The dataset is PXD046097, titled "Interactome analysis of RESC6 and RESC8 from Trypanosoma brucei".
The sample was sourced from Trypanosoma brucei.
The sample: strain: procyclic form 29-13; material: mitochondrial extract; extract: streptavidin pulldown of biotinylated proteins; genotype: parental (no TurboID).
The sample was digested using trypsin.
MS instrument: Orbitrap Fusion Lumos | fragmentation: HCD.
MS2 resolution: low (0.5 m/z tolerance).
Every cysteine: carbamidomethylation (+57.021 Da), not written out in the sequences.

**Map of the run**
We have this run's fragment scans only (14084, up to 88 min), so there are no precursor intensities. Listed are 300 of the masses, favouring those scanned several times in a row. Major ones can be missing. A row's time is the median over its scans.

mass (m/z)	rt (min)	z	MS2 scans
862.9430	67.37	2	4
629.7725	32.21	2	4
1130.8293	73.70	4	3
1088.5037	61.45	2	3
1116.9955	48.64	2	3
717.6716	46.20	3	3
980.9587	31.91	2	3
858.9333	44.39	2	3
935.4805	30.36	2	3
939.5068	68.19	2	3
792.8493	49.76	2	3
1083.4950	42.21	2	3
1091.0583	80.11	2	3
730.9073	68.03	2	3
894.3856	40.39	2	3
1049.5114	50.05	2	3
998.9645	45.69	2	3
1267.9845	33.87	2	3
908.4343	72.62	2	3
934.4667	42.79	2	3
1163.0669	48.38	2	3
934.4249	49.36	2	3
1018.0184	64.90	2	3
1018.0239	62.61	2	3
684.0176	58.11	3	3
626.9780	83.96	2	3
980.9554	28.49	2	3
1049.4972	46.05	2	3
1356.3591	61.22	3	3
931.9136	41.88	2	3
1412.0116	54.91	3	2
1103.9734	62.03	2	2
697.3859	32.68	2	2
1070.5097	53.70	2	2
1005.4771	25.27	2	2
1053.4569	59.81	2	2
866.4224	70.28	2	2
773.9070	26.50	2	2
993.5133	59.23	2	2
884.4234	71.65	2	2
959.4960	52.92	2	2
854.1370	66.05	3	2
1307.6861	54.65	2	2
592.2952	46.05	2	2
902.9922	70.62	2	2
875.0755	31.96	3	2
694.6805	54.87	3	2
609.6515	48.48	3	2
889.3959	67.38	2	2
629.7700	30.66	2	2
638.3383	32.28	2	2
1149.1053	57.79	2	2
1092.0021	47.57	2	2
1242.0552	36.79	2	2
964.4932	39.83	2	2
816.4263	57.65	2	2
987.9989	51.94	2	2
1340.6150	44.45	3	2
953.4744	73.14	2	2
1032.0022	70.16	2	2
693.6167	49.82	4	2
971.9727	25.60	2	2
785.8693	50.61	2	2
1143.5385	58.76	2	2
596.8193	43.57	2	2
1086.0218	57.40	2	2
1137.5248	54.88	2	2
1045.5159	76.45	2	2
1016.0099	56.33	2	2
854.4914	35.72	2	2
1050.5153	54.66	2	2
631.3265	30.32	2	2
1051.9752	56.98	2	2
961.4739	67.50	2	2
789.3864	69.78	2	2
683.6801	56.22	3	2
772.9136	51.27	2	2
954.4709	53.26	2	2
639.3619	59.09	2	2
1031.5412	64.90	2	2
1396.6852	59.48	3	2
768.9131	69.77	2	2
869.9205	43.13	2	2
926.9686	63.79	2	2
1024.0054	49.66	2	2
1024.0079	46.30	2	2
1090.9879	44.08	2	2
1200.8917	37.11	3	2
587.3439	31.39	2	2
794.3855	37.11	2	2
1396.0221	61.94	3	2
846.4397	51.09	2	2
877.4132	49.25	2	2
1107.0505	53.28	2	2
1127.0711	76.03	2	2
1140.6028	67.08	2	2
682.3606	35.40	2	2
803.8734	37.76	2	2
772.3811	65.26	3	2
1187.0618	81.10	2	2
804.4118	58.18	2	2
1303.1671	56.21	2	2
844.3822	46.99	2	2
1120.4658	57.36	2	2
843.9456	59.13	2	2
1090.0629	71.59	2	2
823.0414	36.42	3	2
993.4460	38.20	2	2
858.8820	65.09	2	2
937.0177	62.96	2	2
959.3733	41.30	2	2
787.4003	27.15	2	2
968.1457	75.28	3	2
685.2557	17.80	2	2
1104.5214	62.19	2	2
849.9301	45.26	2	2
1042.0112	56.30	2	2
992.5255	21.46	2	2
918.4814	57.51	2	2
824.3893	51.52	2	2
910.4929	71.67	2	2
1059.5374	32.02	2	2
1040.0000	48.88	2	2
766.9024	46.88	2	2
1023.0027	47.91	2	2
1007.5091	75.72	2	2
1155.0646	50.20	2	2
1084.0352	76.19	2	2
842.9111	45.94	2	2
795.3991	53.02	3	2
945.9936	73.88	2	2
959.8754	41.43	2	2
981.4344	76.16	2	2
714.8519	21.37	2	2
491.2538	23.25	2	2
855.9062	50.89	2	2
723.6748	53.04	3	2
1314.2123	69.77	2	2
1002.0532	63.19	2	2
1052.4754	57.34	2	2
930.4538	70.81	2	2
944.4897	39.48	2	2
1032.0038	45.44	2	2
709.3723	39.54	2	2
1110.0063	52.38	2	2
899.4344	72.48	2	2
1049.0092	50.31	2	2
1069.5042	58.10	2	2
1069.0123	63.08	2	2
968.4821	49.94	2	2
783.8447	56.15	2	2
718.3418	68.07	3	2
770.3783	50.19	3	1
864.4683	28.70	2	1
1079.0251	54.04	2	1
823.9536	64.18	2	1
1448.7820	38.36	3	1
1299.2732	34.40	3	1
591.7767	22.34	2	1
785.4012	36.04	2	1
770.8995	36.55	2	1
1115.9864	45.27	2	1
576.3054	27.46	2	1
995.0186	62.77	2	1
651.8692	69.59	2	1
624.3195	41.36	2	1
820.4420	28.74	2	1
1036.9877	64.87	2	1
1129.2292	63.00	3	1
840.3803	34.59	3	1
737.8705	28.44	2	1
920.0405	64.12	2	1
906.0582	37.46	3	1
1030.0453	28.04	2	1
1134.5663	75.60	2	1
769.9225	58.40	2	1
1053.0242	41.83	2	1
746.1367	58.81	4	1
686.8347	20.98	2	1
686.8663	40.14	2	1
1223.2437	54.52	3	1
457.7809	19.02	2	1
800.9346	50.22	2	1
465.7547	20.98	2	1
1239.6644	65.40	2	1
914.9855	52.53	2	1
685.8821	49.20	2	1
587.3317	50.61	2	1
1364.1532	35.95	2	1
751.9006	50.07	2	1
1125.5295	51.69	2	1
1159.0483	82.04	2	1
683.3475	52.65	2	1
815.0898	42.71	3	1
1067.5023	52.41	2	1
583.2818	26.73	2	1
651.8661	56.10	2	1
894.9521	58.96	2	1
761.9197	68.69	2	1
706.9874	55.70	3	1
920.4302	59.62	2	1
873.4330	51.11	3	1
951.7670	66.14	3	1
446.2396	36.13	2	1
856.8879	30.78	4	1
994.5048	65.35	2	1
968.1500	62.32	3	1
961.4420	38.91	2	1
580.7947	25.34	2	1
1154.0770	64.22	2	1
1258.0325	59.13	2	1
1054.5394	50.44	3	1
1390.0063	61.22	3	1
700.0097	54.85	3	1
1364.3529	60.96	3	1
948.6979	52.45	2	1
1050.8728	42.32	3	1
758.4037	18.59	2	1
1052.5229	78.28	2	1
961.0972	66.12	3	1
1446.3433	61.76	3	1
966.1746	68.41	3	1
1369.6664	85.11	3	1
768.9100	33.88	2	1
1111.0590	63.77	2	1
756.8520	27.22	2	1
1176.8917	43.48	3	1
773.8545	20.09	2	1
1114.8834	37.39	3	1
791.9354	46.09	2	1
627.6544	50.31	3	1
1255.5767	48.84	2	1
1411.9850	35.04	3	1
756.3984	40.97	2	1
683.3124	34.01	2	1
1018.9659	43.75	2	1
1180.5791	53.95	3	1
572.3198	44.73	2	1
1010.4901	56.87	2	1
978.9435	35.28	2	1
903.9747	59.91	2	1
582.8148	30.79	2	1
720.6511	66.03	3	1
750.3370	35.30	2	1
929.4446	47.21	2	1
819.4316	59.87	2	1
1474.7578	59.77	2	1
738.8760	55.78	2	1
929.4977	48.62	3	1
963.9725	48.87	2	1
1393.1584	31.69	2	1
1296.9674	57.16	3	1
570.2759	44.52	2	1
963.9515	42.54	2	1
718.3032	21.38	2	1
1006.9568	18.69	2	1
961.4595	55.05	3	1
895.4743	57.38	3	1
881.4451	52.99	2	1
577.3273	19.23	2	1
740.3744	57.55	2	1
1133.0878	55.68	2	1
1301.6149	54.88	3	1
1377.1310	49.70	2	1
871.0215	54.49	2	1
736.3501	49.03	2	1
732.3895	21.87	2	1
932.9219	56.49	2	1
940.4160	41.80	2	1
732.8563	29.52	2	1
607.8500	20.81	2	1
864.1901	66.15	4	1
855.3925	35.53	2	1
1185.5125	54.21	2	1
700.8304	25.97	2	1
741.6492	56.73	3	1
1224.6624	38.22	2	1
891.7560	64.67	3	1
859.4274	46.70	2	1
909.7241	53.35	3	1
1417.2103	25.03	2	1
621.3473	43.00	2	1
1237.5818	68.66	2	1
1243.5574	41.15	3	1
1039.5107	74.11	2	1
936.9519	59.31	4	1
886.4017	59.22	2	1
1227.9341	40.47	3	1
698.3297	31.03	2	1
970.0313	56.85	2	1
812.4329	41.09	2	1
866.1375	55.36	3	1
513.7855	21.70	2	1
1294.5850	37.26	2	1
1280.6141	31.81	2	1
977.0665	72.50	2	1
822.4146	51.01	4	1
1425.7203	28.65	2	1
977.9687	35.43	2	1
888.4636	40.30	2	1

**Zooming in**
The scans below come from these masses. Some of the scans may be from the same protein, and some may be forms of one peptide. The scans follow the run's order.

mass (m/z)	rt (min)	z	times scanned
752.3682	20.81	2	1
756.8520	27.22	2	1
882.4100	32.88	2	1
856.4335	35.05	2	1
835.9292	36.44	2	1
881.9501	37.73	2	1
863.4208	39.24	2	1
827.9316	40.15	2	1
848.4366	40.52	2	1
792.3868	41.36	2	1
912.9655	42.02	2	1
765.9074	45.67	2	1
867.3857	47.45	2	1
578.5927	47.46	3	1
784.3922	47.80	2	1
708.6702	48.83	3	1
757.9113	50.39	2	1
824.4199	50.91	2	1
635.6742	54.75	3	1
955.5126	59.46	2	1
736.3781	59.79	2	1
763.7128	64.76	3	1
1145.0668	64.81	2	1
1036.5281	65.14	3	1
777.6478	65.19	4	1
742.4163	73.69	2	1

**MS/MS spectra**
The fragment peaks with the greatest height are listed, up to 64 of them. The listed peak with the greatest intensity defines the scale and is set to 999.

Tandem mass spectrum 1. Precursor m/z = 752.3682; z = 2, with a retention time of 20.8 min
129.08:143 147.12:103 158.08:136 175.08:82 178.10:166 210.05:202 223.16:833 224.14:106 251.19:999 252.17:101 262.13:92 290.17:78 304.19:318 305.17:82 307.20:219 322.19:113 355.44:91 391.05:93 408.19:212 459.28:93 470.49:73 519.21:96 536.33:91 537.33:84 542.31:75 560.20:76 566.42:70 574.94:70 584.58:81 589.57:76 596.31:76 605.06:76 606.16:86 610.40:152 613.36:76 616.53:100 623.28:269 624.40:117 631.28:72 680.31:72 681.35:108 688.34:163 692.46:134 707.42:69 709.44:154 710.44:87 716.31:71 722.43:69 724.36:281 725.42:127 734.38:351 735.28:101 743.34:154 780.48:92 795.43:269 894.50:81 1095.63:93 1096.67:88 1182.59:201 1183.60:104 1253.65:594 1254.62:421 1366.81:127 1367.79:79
Interpreted peaks: 129.08 -> y(1)-H2O | 147.12 -> y(1) | 223.16 -> a(2) | 251.19 -> b(2) | 290.17 -> y(2)-NH3 | 304.19 -> b(3)-H2O | 307.20 -> y(2) | 322.19 -> b(3) | 355.44 -> b(7)++ | 408.19 -> y(3) | 519.21 -> y(4)-NH3 | 536.33 -> y(4) | 610.40 -> b(6) | 623.28 -> y(5) | 624.40 -> y(5) iso1 | 692.46 -> b(7)-NH3 | 707.42 -> y(6)-NH3 | 709.44 -> b(7) | 710.44 -> b(7) iso1 | 724.36 -> y(6) | 725.42 -> y(6) iso1 | 743.34 -> prec-H2O++ | 780.48 -> b(8) | 795.43 -> y(7) | 894.50 -> y(8) | 1095.63 -> y(10) | 1182.59 -> y(11) | 1183.60 -> y(11) iso1 | 1253.65 -> y(12) | 1254.62 -> y(12) iso1 | 1366.81 -> y(13) | 1367.79 -> y(13) iso1
Top candidate: HLASSNVATSQTCK, almost certain

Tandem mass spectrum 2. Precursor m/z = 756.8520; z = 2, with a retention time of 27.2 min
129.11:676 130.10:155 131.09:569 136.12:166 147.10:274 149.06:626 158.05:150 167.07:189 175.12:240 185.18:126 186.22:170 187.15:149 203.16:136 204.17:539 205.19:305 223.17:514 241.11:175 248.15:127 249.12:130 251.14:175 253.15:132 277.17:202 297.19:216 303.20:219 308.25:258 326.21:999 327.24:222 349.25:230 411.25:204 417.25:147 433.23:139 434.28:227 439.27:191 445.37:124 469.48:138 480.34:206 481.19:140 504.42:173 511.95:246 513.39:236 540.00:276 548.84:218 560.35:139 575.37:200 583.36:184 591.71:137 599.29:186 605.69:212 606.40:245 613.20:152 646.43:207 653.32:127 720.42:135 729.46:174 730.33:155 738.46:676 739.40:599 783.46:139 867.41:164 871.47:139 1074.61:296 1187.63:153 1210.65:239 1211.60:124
Interpreted peaks: 129.11 -> y(1)-H2O | 147.10 -> y(1) | 186.22 -> y(2)-H2O | 204.17 -> y(2) | 303.20 -> y(3) | 308.25 -> b(3)-H2O | 326.21 -> b(3) | 411.25 -> a(4) | 417.25 -> y(4) | 439.27 -> b(4) | 575.37 -> y(6) | 599.29 -> b(5) | 646.43 -> y(7) | 783.46 -> y(8) | 867.41 -> b(7) | 1074.61 -> y(10) | 1187.63 -> y(11) | 1210.65 -> b(11) | 1211.60 -> b(11) iso1
Top candidate: MGHLCMHASANVGK, almost certain

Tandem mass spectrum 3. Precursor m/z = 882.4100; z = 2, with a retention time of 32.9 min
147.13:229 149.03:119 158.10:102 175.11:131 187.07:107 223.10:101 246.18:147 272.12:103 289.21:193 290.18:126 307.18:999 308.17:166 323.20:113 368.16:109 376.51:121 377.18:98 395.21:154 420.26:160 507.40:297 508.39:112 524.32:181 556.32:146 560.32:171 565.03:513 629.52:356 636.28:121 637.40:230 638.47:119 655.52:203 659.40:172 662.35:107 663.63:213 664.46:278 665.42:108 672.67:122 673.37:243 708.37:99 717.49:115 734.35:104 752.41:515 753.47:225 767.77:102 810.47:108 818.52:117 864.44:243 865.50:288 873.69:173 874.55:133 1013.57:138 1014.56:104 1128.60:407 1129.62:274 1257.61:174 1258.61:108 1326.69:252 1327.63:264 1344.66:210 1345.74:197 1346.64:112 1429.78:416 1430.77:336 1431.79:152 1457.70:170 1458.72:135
Interpreted peaks: 147.13 -> y(1) | 289.21 -> y(2)-H2O | 307.18 -> y(2) | 377.18 -> b(3)-H2O | 395.21 -> b(3) | 420.26 -> y(3) | 524.32 -> b(4) | 565.03 -> b(9)++ | 629.52 -> b(10)++ | 636.28 -> y(5) | 637.40 -> b(5) | 638.47 -> b(5) iso1 | 734.35 -> y(6)-NH3 or b(6)-H2O | 752.41 -> b(6) | 753.47 -> b(6) iso1 | 865.50 -> y(7) | 873.69 -> prec-H2O++ | 1013.57 -> b(8) | 1014.56 -> b(8) iso1 | 1128.60 -> b(9) | 1129.62 -> b(9) iso1 | 1257.61 -> b(10) | 1258.61 -> b(10) iso1 | 1326.69 -> b(11)-H2O | 1327.63 -> b(11)-NH3 | 1344.66 -> b(11) | 1345.74 -> b(11) iso1 | 1457.70 -> b(12) | 1458.72 -> b(12) iso1
Top candidate: RTHEIDFNDESICK, almost certain

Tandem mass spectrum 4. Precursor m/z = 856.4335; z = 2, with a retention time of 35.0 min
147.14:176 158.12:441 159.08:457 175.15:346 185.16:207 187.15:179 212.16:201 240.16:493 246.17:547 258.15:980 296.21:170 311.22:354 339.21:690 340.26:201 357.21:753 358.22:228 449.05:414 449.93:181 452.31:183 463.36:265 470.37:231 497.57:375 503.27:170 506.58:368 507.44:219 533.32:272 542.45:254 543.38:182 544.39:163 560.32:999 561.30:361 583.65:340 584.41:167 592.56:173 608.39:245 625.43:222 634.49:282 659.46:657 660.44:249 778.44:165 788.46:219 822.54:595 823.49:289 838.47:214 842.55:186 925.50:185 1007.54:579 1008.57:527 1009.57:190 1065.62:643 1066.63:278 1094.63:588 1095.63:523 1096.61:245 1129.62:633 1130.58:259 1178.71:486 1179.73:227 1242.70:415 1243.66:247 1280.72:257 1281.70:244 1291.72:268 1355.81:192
Interpreted peaks: 147.14 -> y(1) | 240.16 -> b(2)-H2O | 258.15 -> b(2) | 339.21 -> b(3)-H2O | 357.21 -> b(3) | 358.22 -> b(3) iso1 | 452.31 -> b(4)-H2O | 470.37 -> b(4) | 533.32 -> y(4)-H2O | 608.39 -> y(5) | 842.55 -> y(7) | 1129.62 -> y(10) | 1130.58 -> y(10) iso1 | 1242.70 -> y(11) | 1243.66 -> y(11) iso1 | 1355.81 -> y(12)
Top candidate: EQVILGTEYAGEM[Oxidation]KK, almost certain

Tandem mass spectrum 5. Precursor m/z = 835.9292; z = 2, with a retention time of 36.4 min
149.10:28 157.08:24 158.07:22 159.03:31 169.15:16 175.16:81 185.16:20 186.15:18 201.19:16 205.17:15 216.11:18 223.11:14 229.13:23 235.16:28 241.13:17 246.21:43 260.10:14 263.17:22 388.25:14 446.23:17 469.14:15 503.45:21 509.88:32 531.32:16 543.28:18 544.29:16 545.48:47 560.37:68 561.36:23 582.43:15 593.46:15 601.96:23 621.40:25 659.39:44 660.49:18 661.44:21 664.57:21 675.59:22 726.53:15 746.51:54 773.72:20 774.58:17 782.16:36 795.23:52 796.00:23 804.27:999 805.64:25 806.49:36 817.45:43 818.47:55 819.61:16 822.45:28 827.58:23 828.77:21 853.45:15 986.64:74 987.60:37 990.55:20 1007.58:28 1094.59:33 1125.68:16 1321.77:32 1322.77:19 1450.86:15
Interpreted peaks: 157.08 -> y(1)-H2O | 175.16 -> y(1) | 235.16 -> a(2) | 263.17 -> b(2) | 621.40 -> b(5) | 990.55 -> a(8) | 1321.77 -> a(11)
Top candidate: VYTTRPYHALFM[Oxidation]R, highly likely

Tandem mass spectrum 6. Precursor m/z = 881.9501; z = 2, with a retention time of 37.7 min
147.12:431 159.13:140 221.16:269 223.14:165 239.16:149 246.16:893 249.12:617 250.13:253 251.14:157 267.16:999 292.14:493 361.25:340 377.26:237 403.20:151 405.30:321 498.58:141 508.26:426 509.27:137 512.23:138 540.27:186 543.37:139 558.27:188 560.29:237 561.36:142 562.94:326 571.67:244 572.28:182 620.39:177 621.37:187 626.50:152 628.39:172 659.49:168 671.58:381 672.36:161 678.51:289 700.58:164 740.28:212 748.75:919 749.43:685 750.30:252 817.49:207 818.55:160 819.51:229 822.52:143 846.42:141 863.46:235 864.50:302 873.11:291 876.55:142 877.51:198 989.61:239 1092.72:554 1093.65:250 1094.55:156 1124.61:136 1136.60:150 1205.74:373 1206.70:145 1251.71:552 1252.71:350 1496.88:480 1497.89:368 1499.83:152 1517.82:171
Interpreted peaks: 147.12 -> y(1) | 239.16 -> a(2) | 246.16 -> y(2) | 249.12 -> b(2)-H2O | 267.16 -> b(2) | 361.25 -> y(3) | 403.20 -> b(4)-H2O | 508.26 -> y(4) | 509.27 -> y(4) iso1 | 540.27 -> b(5)-H2O | 543.37 -> b(10)++ | 558.27 -> b(5) | 621.37 -> y(5) | 628.39 -> b(12)++ | 678.51 -> y(6) | 700.58 -> y(13)++ | 748.75 -> y(14)++ | 749.43 -> y(7) | 750.30 -> y(7) iso1 | 817.49 -> y(15)++ | 873.11 -> prec-H2O++ | 877.51 -> y(8) | 1092.72 -> y(10) | 1093.65 -> y(10) iso1 | 1124.61 -> b(11)-H2O | 1205.74 -> y(11) | 1206.70 -> y(11) iso1 | 1496.88 -> y(14) | 1497.89 -> y(14) iso1 | 1499.83 -> b(14)-H2O | 1517.82 -> b(14)
Top candidate: EHPGHLSQQAGLFDVK, almost certain

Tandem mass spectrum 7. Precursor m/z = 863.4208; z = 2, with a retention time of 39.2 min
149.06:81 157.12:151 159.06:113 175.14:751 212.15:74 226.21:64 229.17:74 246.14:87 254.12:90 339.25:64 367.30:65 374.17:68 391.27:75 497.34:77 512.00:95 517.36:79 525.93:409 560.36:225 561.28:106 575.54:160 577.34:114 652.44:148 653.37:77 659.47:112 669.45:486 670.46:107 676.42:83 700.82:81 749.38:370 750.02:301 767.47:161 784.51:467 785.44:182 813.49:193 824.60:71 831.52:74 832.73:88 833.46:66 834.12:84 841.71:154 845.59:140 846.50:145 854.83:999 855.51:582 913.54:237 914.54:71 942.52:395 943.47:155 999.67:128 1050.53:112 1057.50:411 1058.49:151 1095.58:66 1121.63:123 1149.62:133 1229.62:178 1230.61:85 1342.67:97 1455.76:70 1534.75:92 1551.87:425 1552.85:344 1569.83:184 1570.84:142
Interpreted peaks: 157.12 -> y(1)-H2O | 159.06 -> imm(W) | 175.14 -> y(1) | 254.12 -> b(2)-NH3 | 367.30 -> b(3)-NH3 | 374.17 -> y(3)-NH3 | 391.27 -> y(3) | 497.34 -> b(4) | 525.93 -> b(9)++ | 560.36 -> y(4)-NH3 | 561.28 -> y(4)-NH3 iso1 | 575.54 -> b(10)++ | 577.34 -> y(4) | 652.44 -> b(6)-NH3 | 653.37 -> b(6)-NH3 iso1 | 659.47 -> y(5)-NH3 or b(11)-H2O++ | 669.45 -> b(6) | 670.46 -> b(6) iso1 | 676.42 -> y(5) | 767.47 -> b(7)-NH3 | 784.51 -> b(7) | 785.44 -> b(7) iso1 | 813.49 -> y(6) | 854.83 -> prec-H2O++ | 913.54 -> b(8) | 914.54 -> b(8) iso1 | 942.52 -> y(7) | 943.47 -> y(7) iso1 | 1050.53 -> b(9) | 1057.50 -> y(8) | 1058.49 -> y(8) iso1 | 1121.63 -> a(10) | 1149.62 -> b(10) | 1229.62 -> y(10) | 1230.61 -> y(10) iso1 | 1342.67 -> y(11) | 1455.76 -> y(12) | 1534.75 -> b(13)-NH3 | 1551.87 -> b(13) | 1552.85 -> b(13) iso1 | 1569.83 -> y(13) | 1570.84 -> y(13) iso1
Top candidate: RNLIGDDEHVWTDR, almost certain

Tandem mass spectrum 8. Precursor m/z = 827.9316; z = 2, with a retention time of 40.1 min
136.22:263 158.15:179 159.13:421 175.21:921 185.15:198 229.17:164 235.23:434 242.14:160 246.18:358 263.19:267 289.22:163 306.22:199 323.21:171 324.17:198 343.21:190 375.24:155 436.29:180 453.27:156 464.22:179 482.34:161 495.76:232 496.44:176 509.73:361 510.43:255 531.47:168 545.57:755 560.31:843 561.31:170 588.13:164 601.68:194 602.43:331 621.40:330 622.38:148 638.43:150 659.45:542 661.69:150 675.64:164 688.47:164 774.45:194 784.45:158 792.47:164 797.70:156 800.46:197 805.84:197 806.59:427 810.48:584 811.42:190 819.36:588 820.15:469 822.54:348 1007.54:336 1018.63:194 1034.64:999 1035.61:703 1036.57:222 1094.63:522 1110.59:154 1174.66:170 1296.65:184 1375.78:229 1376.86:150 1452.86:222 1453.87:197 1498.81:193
Relative to scan 5, the neutral mass is about 16.00 Da lighter. Shared peaks include that scan's b(2), b(5) and y(1).
Interpreted peaks: 136.22 -> imm(Y) | 158.15 -> y(1)-NH3 | 175.21 -> y(1) | 235.23 -> a(2) | 263.19 -> b(2) | 289.22 -> y(2)-NH3 | 306.22 -> y(2) | 436.29 -> y(3)-NH3 | 453.27 -> y(3) | 509.73 -> b(8)++ | 545.57 -> b(9)++ | 621.40 -> b(5) | 622.38 -> b(5) iso1 | 675.64 -> b(11)++ | 774.45 -> y(6) | 819.36 -> prec-H2O++ | 1018.63 -> b(8) | 1034.64 -> y(8) | 1035.61 -> y(8) iso1 | 1174.66 -> a(10) | 1375.78 -> y(11)-NH3 | 1376.86 -> y(11)-NH3 iso1
Top candidate: VYTTRPYHALFMR, almost certain

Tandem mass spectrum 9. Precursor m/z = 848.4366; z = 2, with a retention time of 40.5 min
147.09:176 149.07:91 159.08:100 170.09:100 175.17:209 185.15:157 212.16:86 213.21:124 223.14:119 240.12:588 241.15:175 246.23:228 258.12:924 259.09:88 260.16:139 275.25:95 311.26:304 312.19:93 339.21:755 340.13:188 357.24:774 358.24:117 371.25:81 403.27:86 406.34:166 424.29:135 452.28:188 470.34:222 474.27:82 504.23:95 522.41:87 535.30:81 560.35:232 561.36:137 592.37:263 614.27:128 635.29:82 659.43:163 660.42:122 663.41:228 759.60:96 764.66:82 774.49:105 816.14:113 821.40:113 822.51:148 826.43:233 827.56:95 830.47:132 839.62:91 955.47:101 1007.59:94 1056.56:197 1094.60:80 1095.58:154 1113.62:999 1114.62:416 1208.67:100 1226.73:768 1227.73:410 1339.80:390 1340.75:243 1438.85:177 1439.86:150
Against scan 4, this peptide measures about 15.99 Da lighter. Recurring here: that scan's b(2), b(3), b(4) and y(1). Shifted by that mass: scan 4's y(5) to 592.37, y(7) to 826.43, y(10) to 1113.62, y(11) to 1226.73, y(12) to 1339.80.
Interpreted peaks: 147.09 -> y(1) | 240.12 -> b(2)-H2O | 258.12 -> b(2) | 275.25 -> y(2) | 339.21 -> b(3)-H2O | 357.24 -> b(3) | 358.24 -> b(3) iso1 | 406.34 -> y(3) | 452.28 -> b(4)-H2O | 470.34 -> b(4) | 535.30 -> y(4) | 592.37 -> y(5) | 663.41 -> y(6) | 826.43 -> y(7) | 827.56 -> y(7) iso1 | 839.62 -> prec-H2O++ | 955.47 -> y(8) | 1056.56 -> y(9) | 1095.58 -> y(10)-H2O | 1113.62 -> y(10) | 1114.62 -> y(10) iso1 | 1208.67 -> y(11)-H2O | 1226.73 -> y(11) | 1227.73 -> y(11) iso1 | 1339.80 -> y(12) | 1340.75 -> y(12) iso1 | 1438.85 -> y(13) | 1439.86 -> y(13) iso1
Top candidate: EQVILGTEYAGEMKK, almost certain

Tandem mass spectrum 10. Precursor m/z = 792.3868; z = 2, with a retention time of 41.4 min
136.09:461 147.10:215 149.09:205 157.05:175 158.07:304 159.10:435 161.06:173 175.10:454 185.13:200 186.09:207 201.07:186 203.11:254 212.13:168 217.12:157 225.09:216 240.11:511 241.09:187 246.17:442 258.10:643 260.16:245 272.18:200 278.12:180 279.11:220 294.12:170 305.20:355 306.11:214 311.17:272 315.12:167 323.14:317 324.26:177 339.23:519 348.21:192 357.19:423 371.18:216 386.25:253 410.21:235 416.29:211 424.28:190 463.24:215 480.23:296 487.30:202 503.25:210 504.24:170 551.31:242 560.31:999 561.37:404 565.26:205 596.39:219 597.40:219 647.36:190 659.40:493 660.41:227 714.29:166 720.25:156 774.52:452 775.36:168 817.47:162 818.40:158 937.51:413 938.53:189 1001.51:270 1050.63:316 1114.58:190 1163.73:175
Against scan 4, this peptide measures about 128.09 Da lighter. Shared peaks include scan 4's b(2), b(3) and y(1). Shifted by that mass: scan 4's y(5) to 480.23 (y(4) here), y(7) to 714.29 (y(6) here), y(10) to 1001.51 (y(9) here), y(11) to 1114.58 (y(10) here).
Interpreted peaks: 136.09 -> imm(Y) | 147.10 -> y(1) | 240.11 -> b(2)-H2O | 258.10 -> b(2) | 294.12 -> y(2) | 339.23 -> b(3)-H2O | 357.19 -> b(3) | 463.24 -> y(4)-NH3 | 480.23 -> y(4) | 551.31 -> y(5) | 565.26 -> b(5)-H2O | 714.29 -> y(6) | 1001.51 -> y(9) | 1114.58 -> y(10)
Top candidate: EQVILGTEYAGEM[Oxidation]K, almost certain

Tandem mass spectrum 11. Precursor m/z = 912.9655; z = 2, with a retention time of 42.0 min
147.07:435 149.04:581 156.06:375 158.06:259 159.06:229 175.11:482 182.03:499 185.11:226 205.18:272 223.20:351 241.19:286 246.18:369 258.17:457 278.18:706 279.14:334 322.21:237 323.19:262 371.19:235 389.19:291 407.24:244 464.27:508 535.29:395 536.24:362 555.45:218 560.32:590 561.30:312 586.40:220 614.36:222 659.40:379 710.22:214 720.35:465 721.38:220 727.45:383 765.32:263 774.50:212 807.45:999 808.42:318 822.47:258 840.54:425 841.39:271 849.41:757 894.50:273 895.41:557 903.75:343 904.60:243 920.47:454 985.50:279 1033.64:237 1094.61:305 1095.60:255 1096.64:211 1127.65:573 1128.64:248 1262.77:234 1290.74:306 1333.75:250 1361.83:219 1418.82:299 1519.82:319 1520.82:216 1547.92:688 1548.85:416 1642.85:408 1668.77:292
Interpreted peaks: 147.07 -> y(1) | 241.19 -> b(2)-NH3 | 258.17 -> b(2) | 278.18 -> y(2) | 389.19 -> y(3)-H2O | 407.24 -> y(3) | 464.27 -> y(4) | 535.29 -> y(5) | 586.40 -> a(5) | 614.36 -> b(5) | 720.35 -> y(13)++ | 727.45 -> b(6) | 774.50 -> b(14)++ | 822.47 -> b(7)-H2O | 840.54 -> b(7) | 841.39 -> b(7) iso1 | 903.75 -> prec-H2O++ | 985.50 -> y(9) | 1127.65 -> b(10) | 1128.64 -> b(10) iso1 | 1290.74 -> b(11) | 1333.75 -> a(12) | 1361.83 -> b(12) | 1418.82 -> b(13) | 1547.92 -> b(14) | 1548.85 -> b(14) iso1
Top candidate: TREQVILGTEYAGEMK, almost certain

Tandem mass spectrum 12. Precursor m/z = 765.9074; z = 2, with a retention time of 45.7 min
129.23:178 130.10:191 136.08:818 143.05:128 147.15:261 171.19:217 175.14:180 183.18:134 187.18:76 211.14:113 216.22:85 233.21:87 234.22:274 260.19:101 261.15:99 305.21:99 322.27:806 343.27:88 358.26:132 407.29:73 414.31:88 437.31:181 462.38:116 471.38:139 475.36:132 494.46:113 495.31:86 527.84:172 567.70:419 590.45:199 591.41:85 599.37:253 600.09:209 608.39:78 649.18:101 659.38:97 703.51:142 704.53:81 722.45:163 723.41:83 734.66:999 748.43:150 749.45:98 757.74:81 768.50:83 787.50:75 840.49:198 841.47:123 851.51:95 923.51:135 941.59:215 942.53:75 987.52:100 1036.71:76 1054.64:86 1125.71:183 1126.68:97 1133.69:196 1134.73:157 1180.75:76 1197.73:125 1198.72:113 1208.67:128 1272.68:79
Interpreted peaks: 129.23 -> y(1)-H2O | 136.08 -> imm(Y) | 147.15 -> y(1) | 171.19 -> b(2) | 216.22 -> y(2)-H2O | 234.22 -> y(2) | 475.36 -> y(5) | 494.46 -> y(9)++ | 590.45 -> y(6) | 591.41 -> y(6) iso1 | 599.37 -> y(11)++ | 703.51 -> y(7) | 704.53 -> y(7) iso1 | 840.49 -> y(8) | 841.47 -> y(8) iso1 | 923.51 -> b(8)-H2O | 941.59 -> b(8) | 942.53 -> b(8) iso1 | 987.52 -> y(9) | 1180.75 -> y(11)-NH3 | 1197.73 -> y(11) | 1198.72 -> y(11) iso1
Top candidate: VAYPLM[Oxidation]HIDGALSK, almost certain

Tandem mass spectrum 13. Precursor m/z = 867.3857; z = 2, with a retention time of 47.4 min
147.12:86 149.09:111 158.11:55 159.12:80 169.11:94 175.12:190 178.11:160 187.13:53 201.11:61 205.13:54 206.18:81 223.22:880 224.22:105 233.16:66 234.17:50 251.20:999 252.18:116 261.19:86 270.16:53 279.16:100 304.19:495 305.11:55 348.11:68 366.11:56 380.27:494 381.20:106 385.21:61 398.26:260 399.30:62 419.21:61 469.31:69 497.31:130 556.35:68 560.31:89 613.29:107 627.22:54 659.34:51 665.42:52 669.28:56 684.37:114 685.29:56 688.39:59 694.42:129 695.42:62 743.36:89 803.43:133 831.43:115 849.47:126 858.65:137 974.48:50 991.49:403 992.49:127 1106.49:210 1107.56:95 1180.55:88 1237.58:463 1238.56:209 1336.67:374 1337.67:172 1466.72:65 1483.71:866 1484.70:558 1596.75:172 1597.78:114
Interpreted peaks: 158.11 -> y(1)-NH3 | 175.12 -> y(1) | 223.22 -> a(2) | 233.16 -> b(2)-H2O | 251.20 -> b(2) | 304.19 -> y(2) | 380.27 -> b(3)-H2O | 381.20 -> b(3)-H2O iso1 | 398.26 -> b(3) | 399.30 -> b(3) iso1 | 419.21 -> y(3) | 469.31 -> a(4) | 497.31 -> b(4) | 556.35 -> y(4) | 613.29 -> y(5) | 684.37 -> y(6) | 685.29 -> y(6) iso1 | 743.36 -> b(6) | 831.43 -> y(7) | 858.65 -> prec-H2O++ | 974.48 -> y(8)-NH3 | 991.49 -> y(8) | 992.49 -> y(8) iso1 | 1106.49 -> y(9) | 1107.56 -> y(9) iso1 | 1237.58 -> y(10) | 1238.56 -> y(10) iso1 | 1336.67 -> y(11) | 1337.67 -> y(11) iso1 | 1466.72 -> y(12)-NH3 | 1483.71 -> y(12) | 1484.70 -> y(12) iso1 | 1596.75 -> y(13) | 1597.78 -> y(13) iso1
Top candidate: HLFVMDCFAGHDER, almost certain

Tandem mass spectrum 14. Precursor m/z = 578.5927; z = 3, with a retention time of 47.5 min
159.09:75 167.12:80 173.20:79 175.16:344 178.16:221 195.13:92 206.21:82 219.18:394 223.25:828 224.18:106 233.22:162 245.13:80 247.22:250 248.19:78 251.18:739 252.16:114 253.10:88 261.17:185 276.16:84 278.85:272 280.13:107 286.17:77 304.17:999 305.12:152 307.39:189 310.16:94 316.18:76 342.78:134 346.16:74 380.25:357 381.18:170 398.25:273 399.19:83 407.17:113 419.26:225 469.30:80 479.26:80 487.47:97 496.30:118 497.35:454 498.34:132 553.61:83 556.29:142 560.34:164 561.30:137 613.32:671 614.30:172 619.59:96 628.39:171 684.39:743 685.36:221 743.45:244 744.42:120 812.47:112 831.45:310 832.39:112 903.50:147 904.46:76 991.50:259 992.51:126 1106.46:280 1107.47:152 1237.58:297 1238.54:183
Same neutral mass as scan 13, at another charge and at about the same time. Shared peaks include scan 13's y(3), y(4), y(5), y(6), y(7), y(8), y(9) and y(10).
Interpreted peaks: 175.16 -> y(1) | 223.25 -> a(2) | 233.22 -> b(2)-H2O | 251.18 -> b(2) | 278.85 -> y(4)++ | 286.17 -> y(2)-H2O | 304.17 -> y(2) | 307.39 -> y(5)++ | 342.78 -> y(6)++ | 380.25 -> b(3)-H2O | 398.25 -> b(3) | 399.19 -> b(3) iso1 | 419.26 -> y(3) | 469.30 -> a(4) | 479.26 -> b(4)-H2O | 496.30 -> y(8)++ | 497.35 -> b(4) | 498.34 -> b(4) iso1 | 556.29 -> y(4) | 613.32 -> y(5) | 614.30 -> y(5) iso1 | 619.59 -> y(10)++ | 628.39 -> b(5) | 684.39 -> y(6) | 685.36 -> y(6) iso1 | 743.45 -> b(6) | 744.42 -> b(6) iso1 | 831.45 -> y(7) | 832.39 -> y(7) iso1 | 903.50 -> b(7) | 904.46 -> b(7) iso1 | 991.50 -> y(8) | 992.51 -> y(8) iso1 | 1106.46 -> y(9) | 1107.47 -> y(9) iso1 | 1237.58 -> y(10) | 1238.54 -> y(10) iso1
Top candidate: HLFVMDCFAGHDER, almost certain

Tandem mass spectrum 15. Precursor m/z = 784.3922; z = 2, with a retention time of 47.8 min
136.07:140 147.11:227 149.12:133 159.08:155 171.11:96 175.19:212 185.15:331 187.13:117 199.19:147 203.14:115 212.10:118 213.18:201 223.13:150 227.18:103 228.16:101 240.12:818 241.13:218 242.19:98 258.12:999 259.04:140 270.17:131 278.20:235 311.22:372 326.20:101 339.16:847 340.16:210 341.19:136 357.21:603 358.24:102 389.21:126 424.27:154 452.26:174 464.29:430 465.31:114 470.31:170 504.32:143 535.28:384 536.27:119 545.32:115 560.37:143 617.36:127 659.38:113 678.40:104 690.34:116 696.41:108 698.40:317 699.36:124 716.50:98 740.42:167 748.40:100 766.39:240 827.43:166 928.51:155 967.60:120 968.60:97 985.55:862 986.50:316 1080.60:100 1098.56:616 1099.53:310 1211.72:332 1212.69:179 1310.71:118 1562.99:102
Relative to scan 10, the neutral mass is about 15.99 Da lighter. The peaks in common include that scan's b(2), b(3) and y(1). Shifted by that mass: scan 10's y(2) to 278.20, y(4) to 464.29, y(5) to 535.28, y(6) to 698.40, y(9) to 985.55.
Interpreted peaks: 136.07 -> imm(Y) | 147.11 -> y(1) | 240.12 -> b(2)-H2O | 258.12 -> b(2) | 278.20 -> y(2) | 339.16 -> b(3)-H2O | 357.21 -> b(3) | 358.24 -> b(3) iso1 | 389.21 -> y(3)-H2O | 452.26 -> b(4)-H2O | 464.29 -> y(4) | 465.31 -> y(4) iso1 | 470.31 -> b(4) | 535.28 -> y(5) | 536.27 -> y(5) iso1 | 698.40 -> y(6) | 699.36 -> y(6) iso1 | 827.43 -> y(7) | 928.51 -> y(8) | 985.55 -> y(9) | 986.50 -> y(9) iso1 | 1098.56 -> y(10) | 1099.53 -> y(10) iso1 | 1211.72 -> y(11) | 1212.69 -> y(11) iso1 | 1310.71 -> y(12)
Top candidate: EQVILGTEYAGEMK, almost certain

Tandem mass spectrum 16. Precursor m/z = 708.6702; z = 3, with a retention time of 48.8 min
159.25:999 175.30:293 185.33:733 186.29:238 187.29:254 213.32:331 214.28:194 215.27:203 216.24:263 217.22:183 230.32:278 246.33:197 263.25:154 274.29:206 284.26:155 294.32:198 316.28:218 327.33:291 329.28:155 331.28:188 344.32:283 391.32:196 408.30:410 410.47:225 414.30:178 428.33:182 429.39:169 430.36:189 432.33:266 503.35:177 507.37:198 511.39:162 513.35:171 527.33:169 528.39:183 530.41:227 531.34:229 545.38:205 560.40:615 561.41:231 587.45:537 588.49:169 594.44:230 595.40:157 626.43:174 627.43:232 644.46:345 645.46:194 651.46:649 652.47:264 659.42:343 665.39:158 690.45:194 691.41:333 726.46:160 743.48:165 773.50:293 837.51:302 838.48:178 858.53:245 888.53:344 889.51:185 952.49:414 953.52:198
Interpreted peaks: 159.25 -> imm(W) | 185.33 -> a(2) | 213.32 -> b(2) | 294.32 -> y(2) | 327.33 -> b(3) | 391.32 -> y(3)-NH3 | 408.30 -> y(3) | 428.33 -> b(4) | 507.37 -> y(4) | 511.39 -> b(5)-H2O | 528.39 -> b(10)-H2O++ | 594.44 -> y(5) | 626.43 -> b(6)-H2O | 627.43 -> b(6)-NH3 | 644.46 -> b(6) or b(12)++ | 651.46 -> y(6) | 652.47 -> y(6) iso1 | 691.41 -> y(12)++ | 726.46 -> b(7)-NH3 | 743.48 -> b(7) | 837.51 -> y(7) | 838.48 -> y(7) iso1 | 952.49 -> y(8) | 953.52 -> y(8) iso1
Top candidate: IVNTTDVTDNVDWGSVNM[Oxidation]K, almost certain

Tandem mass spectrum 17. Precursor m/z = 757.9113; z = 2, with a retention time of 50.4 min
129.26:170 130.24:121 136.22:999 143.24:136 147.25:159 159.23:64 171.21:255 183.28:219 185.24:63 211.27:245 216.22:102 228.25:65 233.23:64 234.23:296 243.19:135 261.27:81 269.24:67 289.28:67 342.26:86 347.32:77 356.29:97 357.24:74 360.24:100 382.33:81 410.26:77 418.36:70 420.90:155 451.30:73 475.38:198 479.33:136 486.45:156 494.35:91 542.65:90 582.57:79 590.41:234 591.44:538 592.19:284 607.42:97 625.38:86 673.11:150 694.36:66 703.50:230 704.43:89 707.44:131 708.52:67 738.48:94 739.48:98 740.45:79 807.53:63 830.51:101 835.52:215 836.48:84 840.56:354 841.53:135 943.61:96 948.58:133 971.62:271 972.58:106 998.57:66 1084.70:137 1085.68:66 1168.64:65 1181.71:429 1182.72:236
Relative to scan 12, this peptide measures about 15.99 Da lighter. Recurring here: that scan's b(2), y(1), y(2), y(5), y(6), y(7) and y(8). Moved by the same mass, divided by the ion's charge: that scan's y(9) to 971.62, y(9)++ to 486.45, y(11) to 1181.71, y(11)++ to 591.44.
Interpreted peaks: 129.26 -> y(1)-H2O | 136.22 -> imm(Y) | 143.24 -> a(2) | 147.25 -> y(1) | 171.21 -> b(2) | 216.22 -> y(2)-H2O | 234.23 -> y(2) | 347.32 -> y(3) | 418.36 -> y(4) | 420.90 -> y(8)++ | 475.38 -> y(5) | 486.45 -> y(9)++ | 582.57 -> y(11)-H2O++ | 590.41 -> y(6) | 591.44 -> y(11)++ | 673.11 -> y(12)++ | 703.50 -> y(7) | 704.43 -> y(7) iso1 | 840.56 -> y(8) | 841.53 -> y(8) iso1 | 971.62 -> y(9) | 972.58 -> y(9) iso1 | 1084.70 -> y(10) | 1085.68 -> y(10) iso1 | 1168.64 -> b(11) | 1181.71 -> y(11) | 1182.72 -> y(11) iso1
Top candidate: VAYPLMHIDGALSK, almost certain

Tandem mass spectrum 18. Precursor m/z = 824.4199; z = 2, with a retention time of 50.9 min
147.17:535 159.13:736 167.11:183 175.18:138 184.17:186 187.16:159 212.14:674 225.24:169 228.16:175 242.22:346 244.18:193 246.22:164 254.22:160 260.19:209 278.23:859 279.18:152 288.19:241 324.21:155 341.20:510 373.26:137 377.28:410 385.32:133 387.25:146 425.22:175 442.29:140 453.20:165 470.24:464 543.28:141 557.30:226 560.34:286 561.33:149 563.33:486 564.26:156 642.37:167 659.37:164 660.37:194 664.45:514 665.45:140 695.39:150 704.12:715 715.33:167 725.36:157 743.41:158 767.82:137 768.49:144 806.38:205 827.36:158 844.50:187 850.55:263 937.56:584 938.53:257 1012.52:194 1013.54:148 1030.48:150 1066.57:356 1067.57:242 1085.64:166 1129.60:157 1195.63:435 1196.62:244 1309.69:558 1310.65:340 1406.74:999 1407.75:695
Interpreted peaks: 147.17 -> y(1) | 159.13 -> imm(W) | 225.24 -> b(2)-NH3 | 242.22 -> b(2) | 260.19 -> y(2)-H2O | 278.23 -> y(2) | 377.28 -> y(3) | 563.33 -> y(4) | 564.26 -> y(4) iso1 | 664.45 -> y(5) | 665.45 -> y(5) iso1 | 704.12 -> y(11)++ | 850.55 -> y(6) | 937.56 -> y(7) | 938.53 -> y(7) iso1 | 1066.57 -> y(8) | 1085.64 -> b(9) | 1195.63 -> y(9) | 1196.62 -> y(9) iso1 | 1309.69 -> y(10) | 1310.65 -> y(10) iso1 | 1406.74 -> y(11) | 1407.75 -> y(11) iso1
Top candidate: LKPNEESWTWVMK, almost certain

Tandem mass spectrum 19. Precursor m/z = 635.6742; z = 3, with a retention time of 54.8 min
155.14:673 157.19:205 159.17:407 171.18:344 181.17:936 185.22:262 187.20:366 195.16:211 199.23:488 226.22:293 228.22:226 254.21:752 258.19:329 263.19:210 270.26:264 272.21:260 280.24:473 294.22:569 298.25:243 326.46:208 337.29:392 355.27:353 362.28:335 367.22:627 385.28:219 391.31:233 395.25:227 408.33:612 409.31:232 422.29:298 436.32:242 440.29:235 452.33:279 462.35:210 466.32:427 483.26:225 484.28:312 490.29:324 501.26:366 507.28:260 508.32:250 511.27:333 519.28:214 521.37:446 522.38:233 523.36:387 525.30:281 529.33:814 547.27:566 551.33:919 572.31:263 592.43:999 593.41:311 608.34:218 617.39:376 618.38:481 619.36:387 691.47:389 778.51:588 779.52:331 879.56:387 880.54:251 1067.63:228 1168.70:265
Interpreted peaks: 159.17 -> a(2) | 187.20 -> b(2) | 294.22 -> y(2) | 367.22 -> b(4)-H2O | 385.28 -> b(4) | 391.31 -> y(3)-NH3 | 408.33 -> y(3) | 409.31 -> y(3) iso1 | 440.29 -> y(8)++ | 466.32 -> b(5)-H2O | 484.28 -> b(5) | 521.37 -> y(4) | 525.30 -> y(10)-H2O++ | 592.43 -> y(5) | 593.41 -> y(5) iso1 | 691.47 -> y(6) | 778.51 -> y(7) | 779.52 -> y(7) iso1 | 879.56 -> y(8) | 880.54 -> y(8) iso1 | 1067.63 -> y(10) | 1168.70 -> y(11)
Top candidate: ADPTVPGVTSTTSVALNFK, almost certain

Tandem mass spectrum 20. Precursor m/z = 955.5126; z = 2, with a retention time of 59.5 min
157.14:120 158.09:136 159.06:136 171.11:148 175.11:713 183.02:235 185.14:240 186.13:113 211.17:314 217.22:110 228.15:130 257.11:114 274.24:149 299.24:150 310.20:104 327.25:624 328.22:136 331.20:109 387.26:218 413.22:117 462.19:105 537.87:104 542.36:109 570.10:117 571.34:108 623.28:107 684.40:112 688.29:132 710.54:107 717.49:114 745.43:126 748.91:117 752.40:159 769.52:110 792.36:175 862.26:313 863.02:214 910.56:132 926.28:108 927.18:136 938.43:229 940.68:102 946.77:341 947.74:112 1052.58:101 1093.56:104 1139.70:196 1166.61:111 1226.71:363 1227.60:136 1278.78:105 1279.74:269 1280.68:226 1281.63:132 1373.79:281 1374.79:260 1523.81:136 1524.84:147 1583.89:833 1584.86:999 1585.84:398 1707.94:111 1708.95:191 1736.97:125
Interpreted peaks: 157.14 -> y(1)-H2O | 158.09 -> y(1)-NH3 | 171.11 -> b(2) | 175.11 -> y(1) | 274.24 -> y(2) | 299.24 -> a(3) | 310.20 -> b(3)-NH3 | 327.25 -> b(3) | 387.26 -> y(3) | 684.40 -> b(6) | 688.29 -> y(6) | 745.43 -> y(7) | 946.77 -> prec-H2O++ | 1052.58 -> y(9) | 1139.70 -> y(10) | 1226.71 -> y(11) | 1227.60 -> y(11) iso1 | 1279.74 -> b(12) | 1280.68 -> b(12) iso1 | 1373.79 -> y(12) | 1374.79 -> y(12) iso1 | 1523.81 -> b(14) | 1524.84 -> b(14) iso1 | 1583.89 -> y(14) | 1584.86 -> y(14) iso1 | 1707.94 -> a(16)
Top candidate: VARPIFSSCFGGPFLVR, almost certain

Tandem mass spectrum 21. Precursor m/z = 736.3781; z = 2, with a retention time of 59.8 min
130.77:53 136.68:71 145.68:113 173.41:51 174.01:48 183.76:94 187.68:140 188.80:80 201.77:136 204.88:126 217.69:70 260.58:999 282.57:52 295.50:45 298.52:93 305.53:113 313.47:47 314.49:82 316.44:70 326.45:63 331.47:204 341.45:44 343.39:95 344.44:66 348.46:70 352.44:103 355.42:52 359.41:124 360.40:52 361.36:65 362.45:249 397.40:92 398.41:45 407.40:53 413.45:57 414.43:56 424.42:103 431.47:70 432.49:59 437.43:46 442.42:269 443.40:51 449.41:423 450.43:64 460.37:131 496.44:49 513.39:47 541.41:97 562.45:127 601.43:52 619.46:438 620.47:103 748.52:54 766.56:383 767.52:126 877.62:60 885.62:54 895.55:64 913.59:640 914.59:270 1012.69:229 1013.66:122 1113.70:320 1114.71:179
Interpreted peaks: 305.53 -> y(3) | 359.41 -> b(4) | 362.45 -> y(4) | 442.42 -> b(5)-H2O | 443.40 -> b(5)-H2O iso1 | 449.41 -> y(5) | 450.43 -> y(5) iso1 | 460.37 -> b(5) | 541.41 -> b(6)-H2O | 562.45 -> y(6) | 601.43 -> y(7)-H2O | 619.46 -> y(7) | 620.47 -> y(7) iso1 | 748.52 -> y(8)-H2O | 766.56 -> y(8) | 767.52 -> y(8) iso1 | 895.55 -> y(9)-H2O | 913.59 -> y(9) | 914.59 -> y(9) iso1 | 1012.69 -> y(10) | 1013.66 -> y(10) iso1 | 1113.70 -> y(11) | 1114.71 -> y(11) iso1
Top candidate: SGDVTVFFGLSGTGK, almost certain

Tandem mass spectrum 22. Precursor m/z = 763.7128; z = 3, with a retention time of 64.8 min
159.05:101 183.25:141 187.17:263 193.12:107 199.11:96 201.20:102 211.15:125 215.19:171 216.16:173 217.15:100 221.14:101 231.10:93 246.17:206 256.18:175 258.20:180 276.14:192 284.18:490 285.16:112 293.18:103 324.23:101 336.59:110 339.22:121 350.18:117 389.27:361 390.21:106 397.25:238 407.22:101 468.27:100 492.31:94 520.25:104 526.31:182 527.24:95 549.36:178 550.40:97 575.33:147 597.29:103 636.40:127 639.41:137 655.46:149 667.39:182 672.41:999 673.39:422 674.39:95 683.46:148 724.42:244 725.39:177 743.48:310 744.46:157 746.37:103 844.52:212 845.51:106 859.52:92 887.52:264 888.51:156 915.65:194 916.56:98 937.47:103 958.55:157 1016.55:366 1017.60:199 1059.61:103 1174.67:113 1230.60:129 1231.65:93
Interpreted peaks: 159.05 -> imm(W) | 258.20 -> y(2)-H2O | 276.14 -> y(2) | 389.27 -> y(3) | 407.22 -> b(3) | 492.31 -> a(4) | 520.25 -> b(4) | 549.36 -> b(9)-H2O++ | 575.33 -> y(4) | 639.41 -> a(5) | 667.39 -> b(5) | 672.41 -> y(5) | 673.39 -> y(5) iso1 | 724.42 -> b(6) | 743.48 -> y(6) | 744.46 -> y(6) iso1 | 844.52 -> y(7) | 845.51 -> y(7) iso1 | 859.52 -> a(7) | 887.52 -> b(7) | 888.51 -> b(7) iso1 | 958.55 -> y(8) | 1016.55 -> b(8) | 1017.60 -> b(8) iso1 | 1059.61 -> y(9) | 1174.67 -> y(10) | 1230.60 -> b(10) | 1231.65 -> b(10) iso1
Top candidate: KYDLFGYEVDTNTAPWIEK, almost certain

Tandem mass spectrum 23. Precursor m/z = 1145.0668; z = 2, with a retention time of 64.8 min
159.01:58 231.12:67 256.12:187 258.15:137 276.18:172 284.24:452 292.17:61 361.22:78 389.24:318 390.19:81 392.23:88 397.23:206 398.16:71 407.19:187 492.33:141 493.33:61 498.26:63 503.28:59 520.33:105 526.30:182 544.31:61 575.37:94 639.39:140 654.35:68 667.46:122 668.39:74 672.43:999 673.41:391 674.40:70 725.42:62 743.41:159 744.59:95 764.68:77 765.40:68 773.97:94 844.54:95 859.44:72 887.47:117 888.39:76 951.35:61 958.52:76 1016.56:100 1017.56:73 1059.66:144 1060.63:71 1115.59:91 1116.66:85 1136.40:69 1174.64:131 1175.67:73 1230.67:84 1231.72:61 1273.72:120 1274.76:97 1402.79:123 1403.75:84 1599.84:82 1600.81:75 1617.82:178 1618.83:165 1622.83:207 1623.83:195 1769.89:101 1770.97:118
Same neutral mass as scan 22, in a different charge state and at about the same time. The peaks in common include that scan's y(2), y(4), y(5), y(6), y(7), y(8), y(9) and y(10).
Interpreted peaks: 159.01 -> imm(W) | 258.15 -> y(2)-H2O | 276.18 -> y(2) | 292.17 -> b(2) | 389.24 -> y(3) or b(3)-H2O | 407.19 -> b(3) | 492.33 -> a(4) | 503.28 -> b(4)-NH3 | 520.33 -> b(4) | 575.37 -> y(4) | 639.39 -> a(5) | 654.35 -> y(5)-H2O | 667.46 -> b(5) | 672.43 -> y(5) | 673.41 -> y(5) iso1 | 725.42 -> y(6)-H2O | 743.41 -> y(6) | 744.59 -> y(6) iso1 | 773.97 -> b(13)++ | 844.54 -> y(7) | 859.44 -> a(7) | 887.47 -> b(7) | 888.39 -> b(7) iso1 | 958.52 -> y(8) | 1016.56 -> b(8) | 1017.56 -> b(8) iso1 | 1059.66 -> y(9) | 1060.63 -> y(9) iso1 | 1115.59 -> b(9) | 1174.64 -> y(10) | 1175.67 -> y(10) iso1 | 1230.67 -> b(10) | 1231.72 -> b(10) iso1 | 1273.72 -> y(11) | 1274.76 -> y(11) iso1 | 1402.79 -> y(12) | 1403.75 -> y(12) iso1 | 1599.84 -> b(14)-H2O | 1617.82 -> b(14) | 1618.83 -> b(14) iso1 | 1622.83 -> y(14) | 1623.83 -> y(14) iso1 | 1769.89 -> y(15) | 1770.97 -> y(15) iso1
Top candidate: KYDLFGYEVDTNTAPWIEK, almost certain

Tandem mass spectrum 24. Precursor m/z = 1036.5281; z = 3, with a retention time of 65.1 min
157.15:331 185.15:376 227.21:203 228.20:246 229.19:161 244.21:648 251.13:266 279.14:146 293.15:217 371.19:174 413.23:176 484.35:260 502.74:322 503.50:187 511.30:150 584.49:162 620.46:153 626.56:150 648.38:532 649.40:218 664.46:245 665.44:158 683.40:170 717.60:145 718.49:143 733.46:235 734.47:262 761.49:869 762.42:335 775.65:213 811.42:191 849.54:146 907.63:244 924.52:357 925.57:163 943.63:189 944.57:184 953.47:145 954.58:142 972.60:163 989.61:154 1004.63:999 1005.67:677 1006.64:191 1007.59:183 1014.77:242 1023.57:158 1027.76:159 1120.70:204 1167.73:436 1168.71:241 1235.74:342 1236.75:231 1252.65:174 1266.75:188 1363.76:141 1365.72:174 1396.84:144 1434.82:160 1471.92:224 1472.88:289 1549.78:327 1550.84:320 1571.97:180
Interpreted peaks: 157.15 -> a(2) | 185.15 -> b(2) | 227.21 -> y(2)-NH3 | 244.21 -> y(2) | 413.23 -> b(4) | 484.35 -> b(5) | 502.74 -> y(9)++ | 584.49 -> y(10)++ | 664.46 -> y(6) | 734.47 -> b(7) | 775.65 -> b(15)++ | 849.54 -> b(8) | 907.63 -> y(8) | 989.61 -> b(10)-H2O | 1004.63 -> y(9) | 1005.67 -> y(9) iso1 | 1120.70 -> b(11) or b(21)-H2O++ | 1167.73 -> y(10) | 1168.71 -> y(10) iso1 | 1235.74 -> b(12) | 1236.75 -> b(12) iso1 | 1266.75 -> y(11) | 1363.76 -> b(13) | 1396.84 -> y(25)-H2O++ | 1434.82 -> b(14) | 1549.78 -> b(15) | 1550.84 -> b(15) iso1
Top candidate: AIIDAIHDGTLDQADYEVYPGWGLHIPK, almost certain

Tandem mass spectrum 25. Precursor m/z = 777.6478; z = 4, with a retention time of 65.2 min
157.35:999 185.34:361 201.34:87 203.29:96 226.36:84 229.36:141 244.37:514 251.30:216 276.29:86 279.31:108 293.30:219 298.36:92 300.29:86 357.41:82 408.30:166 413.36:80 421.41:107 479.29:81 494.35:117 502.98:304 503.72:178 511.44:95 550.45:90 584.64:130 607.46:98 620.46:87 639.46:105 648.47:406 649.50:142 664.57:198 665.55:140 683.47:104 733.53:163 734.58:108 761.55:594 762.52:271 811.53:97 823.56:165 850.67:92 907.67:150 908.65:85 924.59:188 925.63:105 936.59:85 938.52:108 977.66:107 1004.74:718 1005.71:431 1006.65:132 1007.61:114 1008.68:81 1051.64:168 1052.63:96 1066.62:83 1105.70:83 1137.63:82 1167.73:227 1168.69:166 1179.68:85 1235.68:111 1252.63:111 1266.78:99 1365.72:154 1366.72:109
Same neutral mass as scan 24, at another charge and at about the same time. Recurring here: that scan's y(2), y(6), y(8), y(9), y(9)++, y(10), y(10)++ and y(11).
Interpreted peaks: 157.35 -> a(2) | 185.34 -> b(2) | 244.37 -> y(2) | 298.36 -> b(3) | 357.41 -> y(3) | 413.36 -> b(4) | 494.35 -> y(4) | 502.98 -> y(9)++ | 584.64 -> y(10)++ | 607.46 -> y(5) | 664.57 -> y(6) | 850.67 -> y(7) | 907.67 -> y(8) | 908.65 -> y(8) iso1 | 1004.74 -> y(9) | 1005.71 -> y(9) iso1 | 1167.73 -> y(10) | 1168.69 -> y(10) iso1 | 1235.68 -> b(12) | 1266.78 -> y(11)
Top candidate: AIIDAIHDGTLDQADYEVYPGWGLHIPK, almost certain

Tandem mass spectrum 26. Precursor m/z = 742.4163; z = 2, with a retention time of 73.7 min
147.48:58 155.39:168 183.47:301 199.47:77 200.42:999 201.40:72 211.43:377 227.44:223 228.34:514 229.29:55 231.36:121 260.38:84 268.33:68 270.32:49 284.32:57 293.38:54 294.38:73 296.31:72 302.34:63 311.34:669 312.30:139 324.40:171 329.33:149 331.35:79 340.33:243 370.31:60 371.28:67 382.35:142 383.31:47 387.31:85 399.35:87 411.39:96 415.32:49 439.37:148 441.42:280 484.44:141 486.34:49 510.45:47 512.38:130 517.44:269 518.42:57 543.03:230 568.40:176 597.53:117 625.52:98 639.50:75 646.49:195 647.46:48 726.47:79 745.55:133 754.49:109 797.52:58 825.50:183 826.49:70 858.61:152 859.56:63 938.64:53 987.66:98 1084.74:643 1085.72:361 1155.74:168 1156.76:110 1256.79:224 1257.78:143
Interpreted peaks: 200.42 -> a(2) | 228.34 -> b(2) | 260.38 -> y(2) | 311.34 -> b(3)-H2O | 329.33 -> b(3) | 331.35 -> y(3) | 382.35 -> b(4)-H2O | 517.44 -> y(4) | 518.42 -> y(4) iso1 | 543.03 -> y(9)++ | 646.49 -> y(5) | 647.46 -> y(5) iso1 | 745.55 -> y(6) | 858.61 -> y(7) | 859.56 -> y(7) iso1 | 987.66 -> y(8) | 1084.74 -> y(9) | 1085.72 -> y(9) iso1 | 1155.74 -> y(10) | 1156.76 -> y(10) iso1 | 1256.79 -> y(11) | 1257.78 -> y(11) iso1
Top candidate: NLTAPELVEWALK, almost certain

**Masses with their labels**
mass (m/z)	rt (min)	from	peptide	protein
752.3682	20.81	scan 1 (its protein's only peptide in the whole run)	HLASSNVATSQTCK	Tb03.1J15.750 (rests on one peptide)
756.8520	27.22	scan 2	MGHLCMHASANVGK	Phosphoenolpyruvate carboxykinase (ATP), glycosomal (P13735)
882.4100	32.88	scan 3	RTHEIDFNDESICK	Phosphoenolpyruvate carboxykinase (ATP), glycosomal (P13735)
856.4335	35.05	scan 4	EQVILGTEYAGEM[Oxidation]KK	Phosphoenolpyruvate carboxykinase (ATP), glycosomal (P13735)
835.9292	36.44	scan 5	VYTTRPYHALFM[Oxidation]R	Phosphoenolpyruvate carboxykinase (ATP), glycosomal (P13735)
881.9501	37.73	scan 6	EHPGHLSQQAGLFDVK	Tb427.05.1710
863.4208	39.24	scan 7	RNLIGDDEHVWTDR	Phosphoenolpyruvate carboxykinase (ATP), glycosomal (P13735)
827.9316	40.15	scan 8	VYTTRPYHALFMR	Phosphoenolpyruvate carboxykinase (ATP), glycosomal (P13735)
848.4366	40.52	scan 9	EQVILGTEYAGEMKK	Phosphoenolpyruvate carboxykinase (ATP), glycosomal (P13735)
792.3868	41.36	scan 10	EQVILGTEYAGEM[Oxidation]K	Phosphoenolpyruvate carboxykinase (ATP), glycosomal (P13735)
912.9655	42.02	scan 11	TREQVILGTEYAGEMK	Phosphoenolpyruvate carboxykinase (ATP), glycosomal (P13735)
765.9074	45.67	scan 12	VAYPLM[Oxidation]HIDGALSK	Phosphoenolpyruvate carboxykinase (ATP), glycosomal (P13735)
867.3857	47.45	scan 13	HLFVMDCFAGHDER	Phosphoenolpyruvate carboxykinase (ATP), glycosomal (P13735)
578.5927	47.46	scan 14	HLFVMDCFAGHDER	Phosphoenolpyruvate carboxykinase (ATP), glycosomal (P13735)
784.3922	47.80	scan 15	EQVILGTEYAGEMK	Phosphoenolpyruvate carboxykinase (ATP), glycosomal (P13735)
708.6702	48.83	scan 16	IVNTTDVTDNVDWGSVNM[Oxidation]K	Phosphoenolpyruvate carboxykinase (ATP), glycosomal (P13735)
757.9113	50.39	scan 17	VAYPLMHIDGALSK	Phosphoenolpyruvate carboxykinase (ATP), glycosomal (P13735)
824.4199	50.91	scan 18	LKPNEESWTWVMK	Tb427.05.1710
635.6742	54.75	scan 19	ADPTVPGVTSTTSVALNFK	Phosphoenolpyruvate carboxykinase (ATP), glycosomal (P13735)
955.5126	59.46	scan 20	VARPIFSSCFGGPFLVR	Phosphoenolpyruvate carboxykinase (ATP), glycosomal (P13735)
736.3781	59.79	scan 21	SGDVTVFFGLSGTGK	Phosphoenolpyruvate carboxykinase (ATP), glycosomal (P13735)
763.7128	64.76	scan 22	KYDLFGYEVDTNTAPWIEK	Tb427.05.1710
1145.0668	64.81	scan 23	KYDLFGYEVDTNTAPWIEK	Tb427.05.1710
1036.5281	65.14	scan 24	AIIDAIHDGTLDQADYEVYPGWGLHIPK	a variant or close relative of Phosphoenolpyruvate carboxykinase (ATP), glycosomal (P13735)
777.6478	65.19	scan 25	AIIDAIHDGTLDQADYEVYPGWGLHIPK	a variant or close relative of Phosphoenolpyruvate carboxykinase (ATP), glycosomal (P13735)
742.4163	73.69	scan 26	NLTAPELVEWALK	Phosphoenolpyruvate carboxykinase (ATP), glycosomal (P13735)

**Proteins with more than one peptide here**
- Scans 2, 3, 4, 5, 7, 8, 9, 10, 11, 12, 13, 14, 15, 16, 17, 19, 20, 21, 24, 25 and 26: 15 peptides of Phosphoenolpyruvate carboxykinase (ATP), glycosomal (P13735) or of its close relatives.
- Scans 6, 18, 22 and 23: 3 peptides of ATP synthase subunit p18, mitochondrial (Tb427.05.1710, P0DPG4). These scans cover residues 26-44, 113-125 and 171-186 of its 188 residues.